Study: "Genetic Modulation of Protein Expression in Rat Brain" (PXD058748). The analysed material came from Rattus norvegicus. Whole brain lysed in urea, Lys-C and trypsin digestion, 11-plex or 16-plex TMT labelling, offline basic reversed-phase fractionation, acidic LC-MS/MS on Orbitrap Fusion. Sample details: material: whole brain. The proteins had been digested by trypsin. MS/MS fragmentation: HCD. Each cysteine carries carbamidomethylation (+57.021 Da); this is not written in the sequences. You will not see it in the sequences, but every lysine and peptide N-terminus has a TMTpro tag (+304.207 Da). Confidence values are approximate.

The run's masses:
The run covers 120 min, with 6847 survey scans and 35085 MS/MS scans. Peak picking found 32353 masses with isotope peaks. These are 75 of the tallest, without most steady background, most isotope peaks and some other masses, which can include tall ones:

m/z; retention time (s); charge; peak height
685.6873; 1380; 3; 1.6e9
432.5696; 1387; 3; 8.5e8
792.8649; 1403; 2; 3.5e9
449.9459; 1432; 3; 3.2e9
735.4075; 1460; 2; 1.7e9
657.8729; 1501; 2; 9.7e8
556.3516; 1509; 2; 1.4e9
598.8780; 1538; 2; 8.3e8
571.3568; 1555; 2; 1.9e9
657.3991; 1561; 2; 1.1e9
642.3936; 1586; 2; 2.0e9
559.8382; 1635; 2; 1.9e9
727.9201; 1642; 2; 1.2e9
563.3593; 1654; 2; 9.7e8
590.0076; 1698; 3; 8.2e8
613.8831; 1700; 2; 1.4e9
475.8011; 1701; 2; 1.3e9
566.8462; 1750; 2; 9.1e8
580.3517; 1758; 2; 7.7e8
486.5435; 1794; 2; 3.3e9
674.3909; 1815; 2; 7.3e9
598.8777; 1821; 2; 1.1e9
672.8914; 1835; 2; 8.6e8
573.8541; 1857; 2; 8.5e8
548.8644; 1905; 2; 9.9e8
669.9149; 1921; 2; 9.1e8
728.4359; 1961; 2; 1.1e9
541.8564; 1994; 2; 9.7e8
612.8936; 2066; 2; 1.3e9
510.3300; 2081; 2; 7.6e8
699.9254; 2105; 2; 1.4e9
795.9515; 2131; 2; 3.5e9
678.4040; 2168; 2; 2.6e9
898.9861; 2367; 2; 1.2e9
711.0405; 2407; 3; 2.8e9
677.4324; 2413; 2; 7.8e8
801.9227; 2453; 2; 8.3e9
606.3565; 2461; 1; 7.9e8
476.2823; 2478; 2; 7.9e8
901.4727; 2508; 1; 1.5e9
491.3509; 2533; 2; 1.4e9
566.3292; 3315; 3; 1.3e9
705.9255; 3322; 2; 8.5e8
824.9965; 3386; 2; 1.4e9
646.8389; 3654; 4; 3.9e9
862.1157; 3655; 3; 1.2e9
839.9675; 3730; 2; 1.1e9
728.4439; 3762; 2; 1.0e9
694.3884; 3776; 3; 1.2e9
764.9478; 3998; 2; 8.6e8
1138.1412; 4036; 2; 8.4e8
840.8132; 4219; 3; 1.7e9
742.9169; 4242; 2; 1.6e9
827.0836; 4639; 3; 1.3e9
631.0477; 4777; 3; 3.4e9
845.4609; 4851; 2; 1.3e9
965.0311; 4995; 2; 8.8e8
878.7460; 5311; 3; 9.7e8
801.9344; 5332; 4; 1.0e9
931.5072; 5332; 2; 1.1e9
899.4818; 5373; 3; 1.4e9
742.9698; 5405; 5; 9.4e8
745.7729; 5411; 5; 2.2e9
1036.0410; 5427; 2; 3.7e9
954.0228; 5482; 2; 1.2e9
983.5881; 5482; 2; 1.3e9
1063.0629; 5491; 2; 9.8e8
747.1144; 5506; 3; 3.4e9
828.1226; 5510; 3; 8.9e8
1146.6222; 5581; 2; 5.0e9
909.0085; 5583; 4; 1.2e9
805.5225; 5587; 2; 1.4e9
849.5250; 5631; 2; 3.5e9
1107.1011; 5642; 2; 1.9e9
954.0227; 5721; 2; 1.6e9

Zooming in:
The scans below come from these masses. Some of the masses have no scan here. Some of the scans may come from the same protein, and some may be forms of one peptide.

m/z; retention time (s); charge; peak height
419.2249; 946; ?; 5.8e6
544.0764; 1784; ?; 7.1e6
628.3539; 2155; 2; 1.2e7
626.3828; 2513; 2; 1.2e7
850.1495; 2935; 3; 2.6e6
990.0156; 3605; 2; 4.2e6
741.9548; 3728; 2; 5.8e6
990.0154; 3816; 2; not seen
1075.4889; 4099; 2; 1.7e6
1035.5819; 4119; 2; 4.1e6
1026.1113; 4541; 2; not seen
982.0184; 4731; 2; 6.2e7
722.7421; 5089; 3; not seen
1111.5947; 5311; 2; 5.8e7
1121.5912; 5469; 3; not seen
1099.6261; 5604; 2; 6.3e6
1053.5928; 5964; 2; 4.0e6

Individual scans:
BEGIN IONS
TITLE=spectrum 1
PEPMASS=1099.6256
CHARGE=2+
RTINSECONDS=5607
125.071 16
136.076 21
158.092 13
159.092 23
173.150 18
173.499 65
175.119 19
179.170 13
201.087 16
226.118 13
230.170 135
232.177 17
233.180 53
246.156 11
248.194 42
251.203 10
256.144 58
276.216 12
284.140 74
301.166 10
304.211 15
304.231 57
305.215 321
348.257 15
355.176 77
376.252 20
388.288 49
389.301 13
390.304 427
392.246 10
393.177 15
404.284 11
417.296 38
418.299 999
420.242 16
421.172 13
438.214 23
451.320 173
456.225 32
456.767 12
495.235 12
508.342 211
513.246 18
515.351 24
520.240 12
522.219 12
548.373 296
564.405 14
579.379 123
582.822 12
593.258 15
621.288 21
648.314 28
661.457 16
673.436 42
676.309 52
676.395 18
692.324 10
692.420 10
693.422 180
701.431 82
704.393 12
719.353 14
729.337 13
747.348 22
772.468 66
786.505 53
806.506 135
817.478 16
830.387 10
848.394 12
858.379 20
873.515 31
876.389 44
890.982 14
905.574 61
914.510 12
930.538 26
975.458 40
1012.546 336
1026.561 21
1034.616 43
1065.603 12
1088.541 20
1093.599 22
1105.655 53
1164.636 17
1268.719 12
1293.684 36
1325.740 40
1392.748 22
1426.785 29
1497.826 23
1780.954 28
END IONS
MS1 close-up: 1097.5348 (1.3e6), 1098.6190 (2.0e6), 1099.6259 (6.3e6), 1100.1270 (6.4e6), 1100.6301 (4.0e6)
Identified fragments: 136.076 -> Y immonium, 159.092 -> W immonium, 201.087 -> int AE, 256.144 -> int PW-CO, 284.140 -> int PW, 305.215 -> intact tag, 355.176 -> int PWA, 390.304 -> a1, 393.177 -> int ATGY, 418.299 -> b1, 421.172 -> int GYAE, 451.320 -> y1, 456.225 -> int PWAT, 508.342 -> y2, 513.246 -> int PWATG, 515.351 -> b2, 579.379 -> y3, 673.436 -> a3, 676.309 -> int PWATGY, 676.395 -> y4-NH3, 693.422 -> y4, 701.431 -> b3, 772.468 -> b4, 806.506 -> y5, 873.515 -> b5, 890.982 -> y14++, 905.574 -> y6, 930.538 -> b6, 1034.616 -> y7, 1065.603 -> a7, 1093.599 -> b7, 1105.655 -> y8, 1164.636 -> b8, 1268.719 -> y9, 1293.684 -> b9, 1325.740 -> y10, 1392.748 -> b10, 1426.785 -> y11, 1497.826 -> y12, 1780.954 -> y14
First choice: LPWATGYAEVINAGK, 0.99
Protein: Protein phosphatase 1H (Ppm1h, Q5M821)

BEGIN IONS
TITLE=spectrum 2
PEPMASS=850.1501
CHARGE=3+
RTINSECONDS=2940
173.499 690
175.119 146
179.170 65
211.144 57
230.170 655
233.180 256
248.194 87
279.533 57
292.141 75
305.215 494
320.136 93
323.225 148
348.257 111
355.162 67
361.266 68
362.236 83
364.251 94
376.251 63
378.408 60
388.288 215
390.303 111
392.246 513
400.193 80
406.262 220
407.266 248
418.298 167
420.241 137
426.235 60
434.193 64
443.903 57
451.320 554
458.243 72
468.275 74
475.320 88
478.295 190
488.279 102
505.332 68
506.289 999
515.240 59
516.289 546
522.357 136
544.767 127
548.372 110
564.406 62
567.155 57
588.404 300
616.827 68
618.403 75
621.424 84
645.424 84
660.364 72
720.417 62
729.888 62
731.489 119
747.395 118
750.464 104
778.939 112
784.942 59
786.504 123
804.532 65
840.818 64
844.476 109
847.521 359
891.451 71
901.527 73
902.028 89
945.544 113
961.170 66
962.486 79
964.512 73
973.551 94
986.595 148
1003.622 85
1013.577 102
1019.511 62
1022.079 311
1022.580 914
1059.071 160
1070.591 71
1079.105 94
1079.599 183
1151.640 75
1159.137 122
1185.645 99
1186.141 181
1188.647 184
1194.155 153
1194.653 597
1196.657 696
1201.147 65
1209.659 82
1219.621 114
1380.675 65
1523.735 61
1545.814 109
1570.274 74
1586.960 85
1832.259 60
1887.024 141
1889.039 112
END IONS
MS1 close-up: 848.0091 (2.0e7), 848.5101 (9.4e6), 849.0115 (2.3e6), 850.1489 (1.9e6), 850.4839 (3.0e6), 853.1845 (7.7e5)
Identified fragments: 305.215 -> intact tag, 364.251 -> a1, 392.246 -> b1, 451.320 -> y1, 478.295 -> a2, 488.279 -> b2-H2O, 505.332 -> y2-NH3, 506.289 -> b2, 522.357 -> y2, 621.424 -> y3, 660.364 -> b4, 747.395 -> b5, 750.464 -> y4, 844.476 -> parent-NH3+++, 847.521 -> y5, 891.451 -> b7, 901.527 -> y15++, 902.028 -> y15++ isotope, 962.486 -> b8, 964.512 -> b17++, 973.551 -> y17++, 986.595 -> y6-NH3, 1003.622 -> y6, 1022.079 -> y18++, 1070.591 -> y19-NH3++, 1079.105 -> y19++, 1079.599 -> y19++ isotope, 1219.621 -> b11, 1545.814 -> b14, 1586.960 -> y12
First choice: SNPGSGSASGLVQVRPEVAK, 0.99
Protein: RNA polymerase II subunit B1 CTD phosphatase Rpap2 (Rpap2, Q5I0E6)

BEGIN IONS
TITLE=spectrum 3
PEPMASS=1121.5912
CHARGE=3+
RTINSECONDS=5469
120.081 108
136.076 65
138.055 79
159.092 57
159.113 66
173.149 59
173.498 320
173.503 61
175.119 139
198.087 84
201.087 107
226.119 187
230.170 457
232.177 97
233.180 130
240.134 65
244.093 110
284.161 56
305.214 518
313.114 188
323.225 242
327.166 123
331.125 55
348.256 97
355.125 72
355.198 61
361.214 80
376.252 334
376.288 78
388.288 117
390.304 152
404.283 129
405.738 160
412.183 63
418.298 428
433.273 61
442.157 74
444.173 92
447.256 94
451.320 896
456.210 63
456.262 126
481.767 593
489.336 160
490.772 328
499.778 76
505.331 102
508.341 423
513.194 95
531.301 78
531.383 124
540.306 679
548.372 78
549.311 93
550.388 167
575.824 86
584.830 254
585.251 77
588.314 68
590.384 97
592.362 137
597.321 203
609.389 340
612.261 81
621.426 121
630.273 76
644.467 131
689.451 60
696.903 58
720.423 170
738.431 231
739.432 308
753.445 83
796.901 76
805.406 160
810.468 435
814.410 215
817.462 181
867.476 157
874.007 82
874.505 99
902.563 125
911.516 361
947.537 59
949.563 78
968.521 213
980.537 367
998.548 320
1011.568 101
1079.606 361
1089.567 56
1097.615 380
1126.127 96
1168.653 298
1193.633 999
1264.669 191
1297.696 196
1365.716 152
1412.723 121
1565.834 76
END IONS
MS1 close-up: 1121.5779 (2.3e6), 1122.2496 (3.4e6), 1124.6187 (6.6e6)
Identified fragments: 120.081 -> F immonium, 201.087 -> int AE, 226.119 -> int PQ, 244.093 -> int DQ, 305.214 -> intact tag, 313.114 -> int DQS-H2O, 327.166 -> int PQT, 331.125 -> int DQS, 390.304 -> a1, 418.298 -> b1, 444.173 -> int AEDQ, 451.320 -> y1, 456.210 -> int PQTE, 505.331 -> b2, 508.341 -> y2, 585.251 -> int PQTEE, 588.314 -> y8-H2O++, 592.362 -> b3, 597.321 -> y8++, 609.389 -> y3, 720.423 -> y4-H2O, 738.431 -> y4, 739.432 -> b4, 810.468 -> b5, 867.476 -> y5, 911.516 -> b6, 968.521 -> y6, 980.537 -> b7-H2O, 998.548 -> b7, 1079.606 -> b8-H2O, 1097.615 -> b8, 1168.653 -> b9, 1193.633 -> y8, 1264.669 -> y9, 1297.696 -> b10, 1365.716 -> y10, 1412.723 -> b11, 1565.834 -> y12
First choice: LSSFATSVAEDQSVASLTAPQTEETGK, 0.99
Protein: Microtubule-associated protein 1A (Map1a, P34926)

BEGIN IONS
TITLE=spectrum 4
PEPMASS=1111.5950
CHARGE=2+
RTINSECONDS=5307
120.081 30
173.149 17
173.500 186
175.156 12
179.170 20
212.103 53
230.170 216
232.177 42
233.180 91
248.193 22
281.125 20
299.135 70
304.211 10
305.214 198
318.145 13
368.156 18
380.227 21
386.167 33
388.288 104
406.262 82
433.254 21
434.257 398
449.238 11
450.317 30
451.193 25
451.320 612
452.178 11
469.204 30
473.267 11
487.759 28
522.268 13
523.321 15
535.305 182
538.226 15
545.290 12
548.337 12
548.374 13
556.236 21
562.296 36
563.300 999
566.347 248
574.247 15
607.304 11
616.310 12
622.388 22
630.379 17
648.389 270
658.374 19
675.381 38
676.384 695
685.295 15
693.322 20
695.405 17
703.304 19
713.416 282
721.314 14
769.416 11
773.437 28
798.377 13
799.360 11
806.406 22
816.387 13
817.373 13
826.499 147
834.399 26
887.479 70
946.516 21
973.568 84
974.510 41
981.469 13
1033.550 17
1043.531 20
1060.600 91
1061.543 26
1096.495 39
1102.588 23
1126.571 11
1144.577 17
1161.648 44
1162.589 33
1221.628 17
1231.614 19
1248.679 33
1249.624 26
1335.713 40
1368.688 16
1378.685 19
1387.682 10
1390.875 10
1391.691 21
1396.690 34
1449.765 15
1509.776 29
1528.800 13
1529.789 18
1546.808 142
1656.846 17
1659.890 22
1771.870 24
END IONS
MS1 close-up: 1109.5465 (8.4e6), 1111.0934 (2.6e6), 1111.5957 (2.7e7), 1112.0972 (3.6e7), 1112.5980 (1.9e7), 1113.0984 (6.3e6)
Identified fragments: 120.081 -> F immonium, 212.103 -> int PN, 281.125 -> int PNS-H2O, 299.135 -> int PNS, 305.214 -> intact tag, 386.167 -> int PNSS, 406.262 -> a1, 434.257 -> b1, 449.238 -> int TSFL, 451.320 -> y1, 535.305 -> a2, 545.290 -> b2-H2O, 548.337 -> y2-H2O, 563.300 -> b2, 566.347 -> y2, 574.247 -> int PNSSTS, 648.389 -> a3, 658.374 -> b3-H2O, 676.384 -> b3, 695.405 -> y3-H2O, 713.416 -> y3, 773.437 -> b4, 826.499 -> y4, 887.479 -> b5, 946.516 -> a6, 973.568 -> y5, 974.510 -> b6, 1033.550 -> a7, 1043.531 -> b7-H2O, 1060.600 -> y6, 1061.543 -> b7, 1102.588 -> parent-H2O++, 1144.577 -> b8-H2O, 1161.648 -> y7, 1162.589 -> b8, 1221.628 -> a9, 1231.614 -> b9-H2O, 1248.679 -> y8, 1249.624 -> b9, 1335.713 -> y9, 1368.688 -> a10, 1378.685 -> b10-H2O, 1396.690 -> b10, 1449.765 -> y10, 1509.776 -> b11, 1528.800 -> y11-H2O, 1529.789 -> y11-NH3, 1546.808 -> y11, 1656.846 -> b12, 1659.890 -> y12, 1771.870 -> b13
First choice: EELPNSSTSFLFDK, 0.99
Protein: Neurobeachin (Nbea, A0A8I6AP41)

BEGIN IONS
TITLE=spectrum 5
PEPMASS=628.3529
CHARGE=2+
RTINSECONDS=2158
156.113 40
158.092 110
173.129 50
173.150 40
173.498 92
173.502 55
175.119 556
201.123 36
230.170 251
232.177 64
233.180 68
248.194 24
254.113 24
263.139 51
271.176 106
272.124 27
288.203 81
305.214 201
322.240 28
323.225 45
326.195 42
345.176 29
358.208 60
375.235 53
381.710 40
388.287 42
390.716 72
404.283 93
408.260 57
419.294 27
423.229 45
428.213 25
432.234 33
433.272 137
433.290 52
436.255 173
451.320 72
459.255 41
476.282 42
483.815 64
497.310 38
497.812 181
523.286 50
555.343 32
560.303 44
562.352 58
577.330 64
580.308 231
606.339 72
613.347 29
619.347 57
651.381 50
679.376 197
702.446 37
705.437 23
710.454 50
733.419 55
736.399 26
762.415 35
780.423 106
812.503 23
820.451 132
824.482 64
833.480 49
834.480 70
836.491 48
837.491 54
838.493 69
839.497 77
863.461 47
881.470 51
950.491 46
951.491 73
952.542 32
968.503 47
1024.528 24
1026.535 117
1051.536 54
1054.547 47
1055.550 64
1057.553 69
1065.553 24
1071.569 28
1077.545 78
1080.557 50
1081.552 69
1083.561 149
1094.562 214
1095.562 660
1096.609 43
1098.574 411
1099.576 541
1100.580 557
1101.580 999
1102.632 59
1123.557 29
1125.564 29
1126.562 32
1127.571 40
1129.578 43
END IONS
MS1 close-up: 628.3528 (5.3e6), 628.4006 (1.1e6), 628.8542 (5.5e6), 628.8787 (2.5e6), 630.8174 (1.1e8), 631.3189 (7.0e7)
Identified fragments: 158.092 -> y1-NH3, 175.119 -> y1, 271.176 -> y2-NH3, 288.203 -> y2, 305.214 -> intact tag, 345.176 -> int SGVT, 358.208 -> y3-NH3, 375.235 -> y3, 408.260 -> a1, 436.255 -> b1, 459.255 -> y4-NH3, 476.282 -> y4, 523.286 -> b2, 560.303 -> y5-NH3, 577.330 -> y5, 580.308 -> b3, 619.347 -> parent-H2O++, 651.381 -> a4, 679.376 -> b4, 733.419 -> y7, 762.415 -> b5-H2O, 780.423 -> b5, 820.451 -> y8, 863.461 -> b6-H2O, 881.470 -> b6, 950.491 -> b7-H2O, 968.503 -> b7
First choice: MSGVTTSLR, 0.99
Protein: Tubulin beta-3 chain (Tubb3, Q4QRB4)

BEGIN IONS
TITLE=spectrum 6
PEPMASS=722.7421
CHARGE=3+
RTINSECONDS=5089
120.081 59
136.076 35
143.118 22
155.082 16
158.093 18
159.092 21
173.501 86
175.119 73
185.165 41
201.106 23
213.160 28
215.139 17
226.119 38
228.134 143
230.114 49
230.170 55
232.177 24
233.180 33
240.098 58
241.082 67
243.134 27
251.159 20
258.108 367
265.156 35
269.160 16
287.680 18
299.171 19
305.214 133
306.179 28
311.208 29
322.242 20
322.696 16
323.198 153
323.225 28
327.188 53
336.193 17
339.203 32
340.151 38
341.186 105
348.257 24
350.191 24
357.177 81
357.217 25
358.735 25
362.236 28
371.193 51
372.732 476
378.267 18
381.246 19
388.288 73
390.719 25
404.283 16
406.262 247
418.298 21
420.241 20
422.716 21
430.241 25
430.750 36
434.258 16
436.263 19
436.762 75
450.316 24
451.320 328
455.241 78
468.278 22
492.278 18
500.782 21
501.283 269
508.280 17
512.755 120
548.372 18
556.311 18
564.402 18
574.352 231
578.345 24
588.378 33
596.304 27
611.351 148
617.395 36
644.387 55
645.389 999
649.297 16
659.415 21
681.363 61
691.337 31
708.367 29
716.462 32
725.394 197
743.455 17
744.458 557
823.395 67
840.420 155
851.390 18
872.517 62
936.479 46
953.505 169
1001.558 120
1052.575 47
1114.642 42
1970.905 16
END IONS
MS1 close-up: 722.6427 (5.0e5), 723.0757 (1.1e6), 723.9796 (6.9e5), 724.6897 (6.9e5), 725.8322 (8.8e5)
Identified fragments: 185.165 -> int LV-CO, 213.160 -> int LV, 215.139 -> int EL-CO, 228.134 -> int VQ, 230.114 -> int QE-CO, 240.098 -> int QE-H2O, 243.134 -> int EL, 258.108 -> int QE, 299.171 -> int AVQ, 305.214 -> intact tag, 306.179 -> y2++, 339.203 -> int PAAV, 357.177 -> int VQE, 371.193 -> int QEL, 378.267 -> a1, 406.262 -> b1, 451.320 -> y1, 574.352 -> b3, 596.304 -> int PAAVQE, 611.351 -> y2, 617.395 -> a4, 645.389 -> b4, 708.367 -> y3-NH3, 716.462 -> a5, 725.394 -> y3, 744.458 -> b5, 823.395 -> y4-NH3, 840.420 -> y4, 872.517 -> b6, 936.479 -> y5-NH3, 953.505 -> y5, 1001.558 -> b7, 1052.575 -> y6, 1114.642 -> b8
First choice: TPAAVQELVLDNCK, 0.99
Protein: Acidic leucine-rich nuclear phosphoprotein 32 family member B (Anp32b, Q9EST6)

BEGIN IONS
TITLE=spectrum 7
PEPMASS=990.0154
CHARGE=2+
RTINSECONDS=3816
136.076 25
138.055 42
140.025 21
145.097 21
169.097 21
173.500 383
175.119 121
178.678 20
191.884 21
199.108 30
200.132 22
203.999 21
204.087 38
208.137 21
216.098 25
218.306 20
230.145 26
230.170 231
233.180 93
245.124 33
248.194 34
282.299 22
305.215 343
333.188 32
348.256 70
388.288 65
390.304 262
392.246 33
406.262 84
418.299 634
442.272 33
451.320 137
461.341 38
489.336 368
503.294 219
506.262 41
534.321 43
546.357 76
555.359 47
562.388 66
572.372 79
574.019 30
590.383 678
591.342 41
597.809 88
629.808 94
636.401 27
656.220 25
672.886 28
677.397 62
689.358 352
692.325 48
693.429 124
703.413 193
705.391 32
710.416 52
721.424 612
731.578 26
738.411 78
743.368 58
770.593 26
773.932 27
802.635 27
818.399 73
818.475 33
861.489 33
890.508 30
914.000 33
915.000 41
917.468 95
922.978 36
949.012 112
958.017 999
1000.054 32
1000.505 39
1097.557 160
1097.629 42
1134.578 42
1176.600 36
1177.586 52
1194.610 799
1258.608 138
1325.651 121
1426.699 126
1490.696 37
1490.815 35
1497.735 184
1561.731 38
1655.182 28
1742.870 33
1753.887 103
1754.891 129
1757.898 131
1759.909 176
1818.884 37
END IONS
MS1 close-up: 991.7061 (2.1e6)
Identified fragments: 175.119 -> y1, 245.124 -> y2-NH3, 305.215 -> intact tag, 333.188 -> y3, 390.304 -> a1, 418.299 -> b1, 461.341 -> a2, 489.336 -> b2, 503.294 -> y5, 562.388 -> a3, 572.372 -> b3-H2O, 590.383 -> b3, 597.809 -> y12-CH4SO++, 629.808 -> y12++, 689.358 -> y7, 693.429 -> a4, 703.413 -> b4-H2O, 721.424 -> b4, 818.399 -> y8, 818.475 -> b5, 917.468 -> y9, 958.017 -> parent-CH4SO++, 1000.505 -> y10-CH4SO, 1097.557 -> y11-CH4SO, 1097.629 -> b8-CH4SO, 1194.610 -> y12-CH4SO, 1258.608 -> y12, 1325.651 -> y13-CH4SO, 1426.699 -> y14-CH4SO, 1490.696 -> y14, 1497.735 -> y15-CH4SO, 1561.731 -> y15
First choice: LATMPPM[Oxidation]VEGEGLASR, 0.99
Protein: Ankyrin 2 (Ank2, F1M5N3)

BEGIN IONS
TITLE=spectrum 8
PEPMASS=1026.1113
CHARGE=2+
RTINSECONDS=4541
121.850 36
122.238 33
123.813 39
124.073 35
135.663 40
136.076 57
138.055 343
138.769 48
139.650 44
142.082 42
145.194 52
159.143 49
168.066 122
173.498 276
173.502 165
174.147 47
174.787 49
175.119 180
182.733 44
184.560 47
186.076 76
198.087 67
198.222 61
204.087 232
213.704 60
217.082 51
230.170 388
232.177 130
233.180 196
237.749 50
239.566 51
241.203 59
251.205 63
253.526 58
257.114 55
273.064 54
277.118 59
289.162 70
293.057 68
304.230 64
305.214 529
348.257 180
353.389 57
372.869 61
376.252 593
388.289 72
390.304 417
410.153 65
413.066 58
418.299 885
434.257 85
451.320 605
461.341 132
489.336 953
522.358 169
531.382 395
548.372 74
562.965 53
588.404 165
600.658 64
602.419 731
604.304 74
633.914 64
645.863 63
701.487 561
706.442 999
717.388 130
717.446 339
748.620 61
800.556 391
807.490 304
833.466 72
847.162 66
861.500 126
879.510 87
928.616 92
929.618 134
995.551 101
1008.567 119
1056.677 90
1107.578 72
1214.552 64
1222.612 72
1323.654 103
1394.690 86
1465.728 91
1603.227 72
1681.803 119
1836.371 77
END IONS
Identified fragments: 305.214 -> intact tag, 348.257 -> a1, 376.252 -> b1, 451.320 -> y1, 461.341 -> a2, 489.336 -> b2, 522.358 -> y2, 602.419 -> b3, 701.487 -> b4, 706.442 -> y4, 800.556 -> b5, 807.490 -> y5, 928.616 -> b6, 995.551 -> y7, 1056.677 -> b7
First choice: ALIVVQQGMTPSAK, 0.99
Protein: DNA-directed RNA polymerases I, II, and III subunit RPABC1 (Polr2e, B0BNE2)

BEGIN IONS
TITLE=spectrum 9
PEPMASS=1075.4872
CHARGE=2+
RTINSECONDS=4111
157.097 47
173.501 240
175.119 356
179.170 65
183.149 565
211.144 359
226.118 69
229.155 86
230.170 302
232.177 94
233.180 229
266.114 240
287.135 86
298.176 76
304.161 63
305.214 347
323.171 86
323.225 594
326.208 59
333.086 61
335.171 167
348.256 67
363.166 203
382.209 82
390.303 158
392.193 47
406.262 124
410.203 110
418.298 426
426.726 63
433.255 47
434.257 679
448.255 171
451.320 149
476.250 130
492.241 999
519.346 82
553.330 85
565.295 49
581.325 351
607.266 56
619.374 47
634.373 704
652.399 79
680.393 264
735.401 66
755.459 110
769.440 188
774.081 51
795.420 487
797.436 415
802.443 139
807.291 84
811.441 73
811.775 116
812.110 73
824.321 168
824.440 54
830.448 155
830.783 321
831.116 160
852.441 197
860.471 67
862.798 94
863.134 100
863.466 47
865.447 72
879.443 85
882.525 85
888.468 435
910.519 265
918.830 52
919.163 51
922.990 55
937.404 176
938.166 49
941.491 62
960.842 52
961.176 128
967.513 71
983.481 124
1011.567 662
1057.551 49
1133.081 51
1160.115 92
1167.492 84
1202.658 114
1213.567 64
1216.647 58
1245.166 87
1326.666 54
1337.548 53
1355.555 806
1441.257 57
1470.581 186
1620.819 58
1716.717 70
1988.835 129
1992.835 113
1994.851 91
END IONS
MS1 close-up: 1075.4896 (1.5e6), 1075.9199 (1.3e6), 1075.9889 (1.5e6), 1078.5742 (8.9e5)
Identified fragments: 175.119 -> y1, 287.135 -> y2-NH3, 304.161 -> y2, 305.214 -> intact tag, 333.086 -> int GCD, 406.262 -> a1, 434.257 -> b1, 492.241 -> y4, 553.330 -> a2, 581.325 -> b2, 607.266 -> y5, 652.399 -> a3, 680.393 -> b3, 795.420 -> b4, 807.291 -> y7-NH3, 824.321 -> y7, 852.441 -> b5, 937.404 -> y8, 983.481 -> b6, 1167.492 -> y10, 1213.567 -> b8, 1326.666 -> b9, 1337.548 -> y12-H2O, 1355.555 -> y12, 1470.581 -> y13, 1716.717 -> y15
First choice: EFVDGMTELGCDSTER, 0.99
Protein: DCN1-like protein (Dcun1d2, A0A0U1RRP2)

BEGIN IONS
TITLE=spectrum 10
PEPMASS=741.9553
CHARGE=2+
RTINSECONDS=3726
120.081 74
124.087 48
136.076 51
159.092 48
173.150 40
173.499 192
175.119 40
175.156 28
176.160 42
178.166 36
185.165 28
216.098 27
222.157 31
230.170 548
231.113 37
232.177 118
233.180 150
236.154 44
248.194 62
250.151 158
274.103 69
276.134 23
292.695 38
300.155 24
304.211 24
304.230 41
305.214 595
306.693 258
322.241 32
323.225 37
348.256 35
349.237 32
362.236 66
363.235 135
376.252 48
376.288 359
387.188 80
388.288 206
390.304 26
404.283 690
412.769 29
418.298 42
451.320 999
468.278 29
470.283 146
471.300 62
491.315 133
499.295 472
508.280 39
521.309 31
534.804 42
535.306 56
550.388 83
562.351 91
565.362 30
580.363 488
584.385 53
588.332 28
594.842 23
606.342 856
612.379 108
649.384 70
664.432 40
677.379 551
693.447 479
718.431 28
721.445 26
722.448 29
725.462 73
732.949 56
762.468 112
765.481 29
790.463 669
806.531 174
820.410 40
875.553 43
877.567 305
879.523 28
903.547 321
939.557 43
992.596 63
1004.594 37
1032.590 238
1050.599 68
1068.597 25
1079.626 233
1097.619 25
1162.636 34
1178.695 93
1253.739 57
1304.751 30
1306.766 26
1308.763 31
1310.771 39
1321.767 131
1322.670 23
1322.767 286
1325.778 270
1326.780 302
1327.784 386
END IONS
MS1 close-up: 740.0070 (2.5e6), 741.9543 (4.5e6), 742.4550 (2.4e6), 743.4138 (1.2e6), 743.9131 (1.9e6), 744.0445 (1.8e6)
Identified fragments: 274.103 -> int SDA, 300.155 -> int DAL, 305.214 -> intact tag, 376.288 -> a1, 387.188 -> int SDAL, 404.283 -> b1, 451.320 -> y1, 491.315 -> b2, 562.351 -> y2-H2O, 580.363 -> y2, 588.332 -> b3-H2O, 606.342 -> b3, 649.384 -> a4, 677.379 -> b4, 693.447 -> y3, 732.949 -> parent-H2O++, 762.468 -> a5, 790.463 -> b5, 806.531 -> y4, 875.553 -> a6, 877.567 -> y5, 903.547 -> b6, 992.596 -> y6, 1004.594 -> a7, 1032.590 -> b7, 1079.626 -> y7
First choice: VSDALLEK, 0.99
Protein: 5-hydroxytryptamine receptor 1B (Htr1b, P28564)

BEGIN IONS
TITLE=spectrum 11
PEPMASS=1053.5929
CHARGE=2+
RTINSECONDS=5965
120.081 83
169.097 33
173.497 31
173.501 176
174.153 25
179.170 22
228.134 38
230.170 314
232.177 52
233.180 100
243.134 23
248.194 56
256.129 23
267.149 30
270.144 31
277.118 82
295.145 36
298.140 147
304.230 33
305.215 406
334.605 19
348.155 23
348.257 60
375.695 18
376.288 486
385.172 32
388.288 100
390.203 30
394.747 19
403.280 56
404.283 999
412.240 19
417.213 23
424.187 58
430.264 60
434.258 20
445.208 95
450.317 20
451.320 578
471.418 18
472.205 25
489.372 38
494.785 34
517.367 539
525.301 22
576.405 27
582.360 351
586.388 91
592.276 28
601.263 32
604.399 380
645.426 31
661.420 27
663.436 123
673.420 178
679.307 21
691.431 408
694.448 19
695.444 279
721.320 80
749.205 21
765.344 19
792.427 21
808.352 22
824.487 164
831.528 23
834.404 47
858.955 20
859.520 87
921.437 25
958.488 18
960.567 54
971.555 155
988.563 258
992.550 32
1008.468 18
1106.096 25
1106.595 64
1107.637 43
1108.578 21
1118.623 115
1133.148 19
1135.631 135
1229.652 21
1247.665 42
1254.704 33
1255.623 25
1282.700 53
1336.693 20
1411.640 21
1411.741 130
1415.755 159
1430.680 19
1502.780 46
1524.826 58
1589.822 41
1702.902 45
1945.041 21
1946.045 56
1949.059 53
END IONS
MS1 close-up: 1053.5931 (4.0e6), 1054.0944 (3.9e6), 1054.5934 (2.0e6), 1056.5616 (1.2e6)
Identified fragments: 120.081 -> F immonium, 169.097 -> int PA, 243.134 -> int EL, 256.129 -> int SPA, 267.149 -> int FF-CO, 277.118 -> int EF, 295.145 -> int FF, 298.140 -> int PAE, 305.215 -> intact tag, 348.155 -> int AEF, 376.288 -> a1, 385.172 -> int SPAE, 390.203 -> int FEL, 404.283 -> b1, 424.187 -> int EFF, 445.208 -> int PAEF, 451.320 -> y1, 489.372 -> a2, 517.367 -> b2, 576.405 -> a3, 582.360 -> y2, 586.388 -> b3-H2O, 592.276 -> int PAEFF, 604.399 -> b3, 663.436 -> a4, 673.420 -> b4-H2O, 691.431 -> b4, 695.444 -> y3, 721.320 -> int PAEFFE, 824.487 -> y4, 831.528 -> a6, 859.520 -> b6, 960.567 -> a7, 971.555 -> y5, 988.563 -> b7, 1107.637 -> a8, 1118.623 -> y6, 1135.631 -> b8, 1229.652 -> y7-H2O, 1247.665 -> y7, 1254.704 -> a9, 1282.700 -> b9, 1411.741 -> b10, 1415.755 -> y9, 1502.780 -> y10, 1524.826 -> b11, 1589.822 -> y11, 1702.902 -> y12
First choice: VLSSPAEFFELMK, 0.99
Protein: CDP-diacylglycerol--glycerol-3-phosphate 3-phosphatidyltransferase (Pgs1, A6HL41)

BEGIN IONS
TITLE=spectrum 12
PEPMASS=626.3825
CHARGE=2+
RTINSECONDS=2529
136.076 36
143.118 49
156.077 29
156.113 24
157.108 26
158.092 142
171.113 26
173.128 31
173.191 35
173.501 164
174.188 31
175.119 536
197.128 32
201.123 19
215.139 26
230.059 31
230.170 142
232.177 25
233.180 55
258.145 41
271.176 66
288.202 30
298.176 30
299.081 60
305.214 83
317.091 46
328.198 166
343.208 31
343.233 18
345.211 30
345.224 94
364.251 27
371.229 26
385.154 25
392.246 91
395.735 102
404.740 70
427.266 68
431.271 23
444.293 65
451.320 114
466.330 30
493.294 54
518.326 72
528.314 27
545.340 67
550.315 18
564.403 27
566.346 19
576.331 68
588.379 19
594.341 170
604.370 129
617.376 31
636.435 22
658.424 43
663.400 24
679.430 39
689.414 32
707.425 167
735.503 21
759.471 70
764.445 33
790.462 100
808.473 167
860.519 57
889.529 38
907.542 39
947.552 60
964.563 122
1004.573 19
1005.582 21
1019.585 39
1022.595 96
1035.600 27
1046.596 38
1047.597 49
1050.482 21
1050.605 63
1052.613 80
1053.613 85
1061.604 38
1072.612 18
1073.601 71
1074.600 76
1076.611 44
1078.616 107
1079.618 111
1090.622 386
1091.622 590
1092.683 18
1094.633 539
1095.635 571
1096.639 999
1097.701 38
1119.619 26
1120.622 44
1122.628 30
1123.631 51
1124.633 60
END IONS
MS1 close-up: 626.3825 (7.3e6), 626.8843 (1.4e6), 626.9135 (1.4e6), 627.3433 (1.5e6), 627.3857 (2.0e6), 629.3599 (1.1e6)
Identified fragments: 157.108 -> y1-H2O, 158.092 -> y1-NH3, 175.119 -> y1, 258.145 -> int TVG, 271.176 -> y2-NH3, 288.202 -> y2, 305.214 -> intact tag, 328.198 -> y3-NH3, 345.224 -> y3, 364.251 -> a1, 371.229 -> int ITVG, 392.246 -> b1, 427.266 -> y4-NH3, 444.293 -> y4, 493.294 -> b2, 528.314 -> y5-NH3, 545.340 -> y5, 566.346 -> a3, 576.331 -> b3-H2O, 594.341 -> b3, 617.376 -> parent-H2O++, 658.424 -> y6, 679.430 -> a4, 689.414 -> b4-H2O, 707.425 -> b4, 759.471 -> y7, 790.462 -> b5-H2O, 808.473 -> b5, 860.519 -> y8, 889.529 -> b6-H2O, 907.542 -> b6, 964.563 -> b7
First choice: STTITVGLR, 0.99
Protein: Ankyrin 2 (Ank2, F1M5N3)

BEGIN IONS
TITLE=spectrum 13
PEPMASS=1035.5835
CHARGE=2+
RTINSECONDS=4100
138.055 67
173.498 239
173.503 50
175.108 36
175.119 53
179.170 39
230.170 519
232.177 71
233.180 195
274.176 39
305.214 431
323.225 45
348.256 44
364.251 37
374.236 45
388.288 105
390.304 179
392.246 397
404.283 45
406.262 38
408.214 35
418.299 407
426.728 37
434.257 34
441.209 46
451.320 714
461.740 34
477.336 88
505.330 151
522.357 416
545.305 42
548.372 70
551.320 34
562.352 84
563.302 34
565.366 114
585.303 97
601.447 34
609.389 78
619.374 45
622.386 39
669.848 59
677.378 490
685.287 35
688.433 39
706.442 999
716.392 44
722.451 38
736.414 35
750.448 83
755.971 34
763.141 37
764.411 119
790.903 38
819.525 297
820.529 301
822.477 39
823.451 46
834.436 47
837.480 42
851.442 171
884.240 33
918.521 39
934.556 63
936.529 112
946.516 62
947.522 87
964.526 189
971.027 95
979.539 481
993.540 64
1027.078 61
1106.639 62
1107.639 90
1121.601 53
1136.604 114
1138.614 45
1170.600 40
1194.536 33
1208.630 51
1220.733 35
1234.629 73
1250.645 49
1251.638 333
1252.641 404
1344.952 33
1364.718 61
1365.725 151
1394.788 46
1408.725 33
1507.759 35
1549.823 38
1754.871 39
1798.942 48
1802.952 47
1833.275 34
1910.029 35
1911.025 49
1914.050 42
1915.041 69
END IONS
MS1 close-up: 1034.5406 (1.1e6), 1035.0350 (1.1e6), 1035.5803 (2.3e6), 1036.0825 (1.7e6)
Identified fragments: 305.214 -> intact tag, 364.251 -> a1, 392.246 -> b1, 451.320 -> y1, 477.336 -> a2, 505.330 -> b2, 522.357 -> y2, 545.305 -> y8-NH3++, 562.352 -> b3, 609.389 -> y3, 677.378 -> b4, 688.433 -> y4-H2O, 706.442 -> y4, 736.414 -> a5, 764.411 -> b5, 819.525 -> y5, 820.529 -> y5 isotope, 823.451 -> a6, 851.442 -> b6, 934.556 -> y6, 936.529 -> a7, 946.516 -> b7-H2O, 964.526 -> b7, 1106.639 -> y8, 1136.604 -> b9, 1251.638 -> b10, 1252.641 -> b10 isotope, 1364.718 -> b11
First choice: SLGDSSLATDLPSAK, 0.99
Protein: Ankyrin 2 (Ank2, F1M5N3)

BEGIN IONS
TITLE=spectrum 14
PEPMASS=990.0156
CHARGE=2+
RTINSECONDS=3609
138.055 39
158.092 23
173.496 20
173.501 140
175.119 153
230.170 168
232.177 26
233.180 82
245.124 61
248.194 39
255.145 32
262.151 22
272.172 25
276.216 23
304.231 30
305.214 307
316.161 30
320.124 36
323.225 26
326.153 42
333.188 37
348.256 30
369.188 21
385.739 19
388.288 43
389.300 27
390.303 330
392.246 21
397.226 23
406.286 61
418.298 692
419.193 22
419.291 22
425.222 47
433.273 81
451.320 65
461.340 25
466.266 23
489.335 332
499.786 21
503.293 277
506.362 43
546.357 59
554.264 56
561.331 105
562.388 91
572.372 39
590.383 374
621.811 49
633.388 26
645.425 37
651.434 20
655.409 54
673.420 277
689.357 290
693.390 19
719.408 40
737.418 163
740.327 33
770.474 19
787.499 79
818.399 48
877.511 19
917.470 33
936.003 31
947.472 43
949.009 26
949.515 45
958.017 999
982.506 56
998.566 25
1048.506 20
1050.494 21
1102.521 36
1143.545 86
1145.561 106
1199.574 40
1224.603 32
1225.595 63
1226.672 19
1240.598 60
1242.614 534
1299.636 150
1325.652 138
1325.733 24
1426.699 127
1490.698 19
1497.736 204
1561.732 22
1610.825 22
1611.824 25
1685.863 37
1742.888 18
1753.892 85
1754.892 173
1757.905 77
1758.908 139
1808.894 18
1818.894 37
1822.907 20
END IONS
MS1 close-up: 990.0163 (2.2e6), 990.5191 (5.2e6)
Same precursor as scan 7, but 3 min earlier. A modification may sit on another residue here, which would move the fragments between the two sites. The peaks in common include that scan's y1, y3, y5, y7, y8, y9, y14 and y15.
Identified fragments: 158.092 -> y1-NH3, 175.119 -> y1, 245.124 -> y2-NH3, 262.151 -> y2, 305.214 -> intact tag, 316.161 -> y3-NH3, 326.153 -> int PPM, 333.188 -> y3, 390.303 -> a1, 418.298 -> b1, 425.222 -> int PPMV, 461.340 -> a2, 489.335 -> b2, 503.293 -> y5, 554.264 -> int PPMVE, 562.388 -> a3, 572.372 -> b3-H2O, 590.383 -> b3, 621.811 -> y12++, 673.420 -> b4-CH4SO, 689.357 -> y7, 719.408 -> b4-H2O, 737.418 -> b4, 770.474 -> b5-CH4SO, 818.399 -> y8, 917.470 -> y9, 958.017 -> parent-CH4SO++, 998.566 -> b7-CH4SO, 1048.506 -> y10, 1145.561 -> y11, 1224.603 -> y12-H2O, 1225.595 -> y12-NH3, 1226.672 -> b9-CH4SO, 1242.614 -> y12, 1325.652 -> y13-CH4SO, 1426.699 -> y14-CH4SO, 1490.698 -> y14, 1497.736 -> y15-CH4SO, 1561.732 -> y15
First choice: LATM[Oxidation]PPMVEGEGLASR, 0.99
Protein: Ankyrin 2 (Ank2, F1M5N3)

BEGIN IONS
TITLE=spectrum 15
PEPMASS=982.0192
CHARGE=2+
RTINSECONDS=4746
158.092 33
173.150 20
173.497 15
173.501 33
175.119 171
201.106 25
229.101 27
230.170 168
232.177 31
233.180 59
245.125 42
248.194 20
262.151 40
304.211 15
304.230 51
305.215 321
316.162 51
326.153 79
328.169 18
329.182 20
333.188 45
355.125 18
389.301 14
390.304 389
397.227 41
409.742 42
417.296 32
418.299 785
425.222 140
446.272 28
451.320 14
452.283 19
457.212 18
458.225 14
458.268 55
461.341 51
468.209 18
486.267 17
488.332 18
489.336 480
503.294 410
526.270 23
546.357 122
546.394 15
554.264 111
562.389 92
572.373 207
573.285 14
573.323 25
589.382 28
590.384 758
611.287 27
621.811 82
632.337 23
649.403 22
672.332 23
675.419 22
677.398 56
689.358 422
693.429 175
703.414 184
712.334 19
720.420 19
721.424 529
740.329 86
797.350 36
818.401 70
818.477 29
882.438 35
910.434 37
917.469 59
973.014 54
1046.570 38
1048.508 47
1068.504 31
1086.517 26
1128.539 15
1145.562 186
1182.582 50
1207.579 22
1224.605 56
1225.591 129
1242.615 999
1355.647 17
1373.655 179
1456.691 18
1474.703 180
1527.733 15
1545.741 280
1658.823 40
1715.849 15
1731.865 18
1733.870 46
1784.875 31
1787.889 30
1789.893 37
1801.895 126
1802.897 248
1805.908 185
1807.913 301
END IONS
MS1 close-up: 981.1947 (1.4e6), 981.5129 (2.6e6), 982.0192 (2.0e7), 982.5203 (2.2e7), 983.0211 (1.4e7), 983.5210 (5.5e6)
Compared with scan 7, this peptide measures about 15.99 Da lighter. Shared peaks include scan 7's b4, b5, y1, y3, y5, y7, y8 and y9. Moved by the same mass, divided by the ion's charge: that scan's y12 to 1242.615, y12++ to 621.811, y14 to 1474.703, y15 to 1545.741.
Identified fragments: 158.092 -> y1-NH3, 175.119 -> y1, 201.106 -> int MP-CO, 229.101 -> int MP, 245.125 -> y2-NH3, 262.151 -> y2, 305.215 -> intact tag, 316.162 -> y3-NH3, 326.153 -> int MPP, 328.169 -> int PMV, 329.182 -> int GLAS, 333.188 -> y3, 390.304 -> a1, 418.299 -> b1, 425.222 -> int PPMV, 446.272 -> y4, 457.212 -> int PMVE, 461.341 -> a2, 486.267 -> y5-NH3, 489.336 -> b2, 503.294 -> y5, 554.264 -> int PPMVE, 562.389 -> a3, 572.373 -> b3-H2O, 573.285 -> y11++, 590.384 -> b3, 611.287 -> int PPMVEG, 621.811 -> y12++, 632.337 -> y6, 672.332 -> y7-NH3, 689.358 -> y7, 693.429 -> a4, 703.414 -> b4-H2O, 721.424 -> b4, 818.401 -> y8, 818.477 -> b5, 917.469 -> y9, 973.014 -> parent-H2O++, 1046.570 -> b7, 1048.508 -> y10, 1128.539 -> y11-NH3, 1145.562 -> y11, 1224.605 -> y12-H2O, 1225.591 -> y12-NH3, 1242.615 -> y12, 1355.647 -> y13-H2O, 1373.655 -> y13, 1456.691 -> y14-H2O, 1474.703 -> y14, 1527.733 -> y15-H2O, 1545.741 -> y15
First choice: LATMPPMVEGEGLASR, 0.99
Protein: Ankyrin 2 (Ank2, F1M5N3)

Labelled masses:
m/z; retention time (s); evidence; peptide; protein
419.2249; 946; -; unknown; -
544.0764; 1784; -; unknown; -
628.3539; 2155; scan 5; MSGVTTSLR; Tubb3
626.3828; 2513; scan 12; STTITVGLR; Ank2
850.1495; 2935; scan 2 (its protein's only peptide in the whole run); SNPGSGSASGLVQVRPEVAK; Rpap2 (rests on one peptide)
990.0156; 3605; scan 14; LATM[Oxidation]PPMVEGEGLASR; Ank2
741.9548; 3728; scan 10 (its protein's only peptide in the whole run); VSDALLEK; Htr1b (rests on one peptide)
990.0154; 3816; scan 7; LATMPPM[Oxidation]VEGEGLASR; Ank2
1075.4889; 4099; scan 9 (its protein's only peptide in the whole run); EFVDGMTELGCDSTER; Dcun1d2 (rests on one peptide)
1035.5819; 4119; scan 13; SLGDSSLATDLPSAK; Ank2
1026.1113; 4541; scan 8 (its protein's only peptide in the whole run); ALIVVQQGMTPSAK; Polr2e (rests on one peptide)
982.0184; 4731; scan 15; LATMPPMVEGEGLASR; Ank2
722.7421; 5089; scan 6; TPAAVQELVLDNCK; Anp32b
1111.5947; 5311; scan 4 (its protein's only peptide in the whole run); EELPNSSTSFLFDK; Nbea (rests on one peptide)
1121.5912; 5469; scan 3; LSSFATSVAEDQSVASLTAPQTEETGK; Map1a
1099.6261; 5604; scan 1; LPWATGYAEVINAGK; Ppm1h
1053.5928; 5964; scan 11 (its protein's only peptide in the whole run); VLSSPAEFFELMK; Pgs1 (rests on one peptide)

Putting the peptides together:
- Scans 7, 12, 13, 14 and 15: 3 peptides of Ankyrin 2 (Ank2, F1M5N3). These scans cover residues 1010-1025, 2025-2033 and 3938-3952 of its 4017 residues.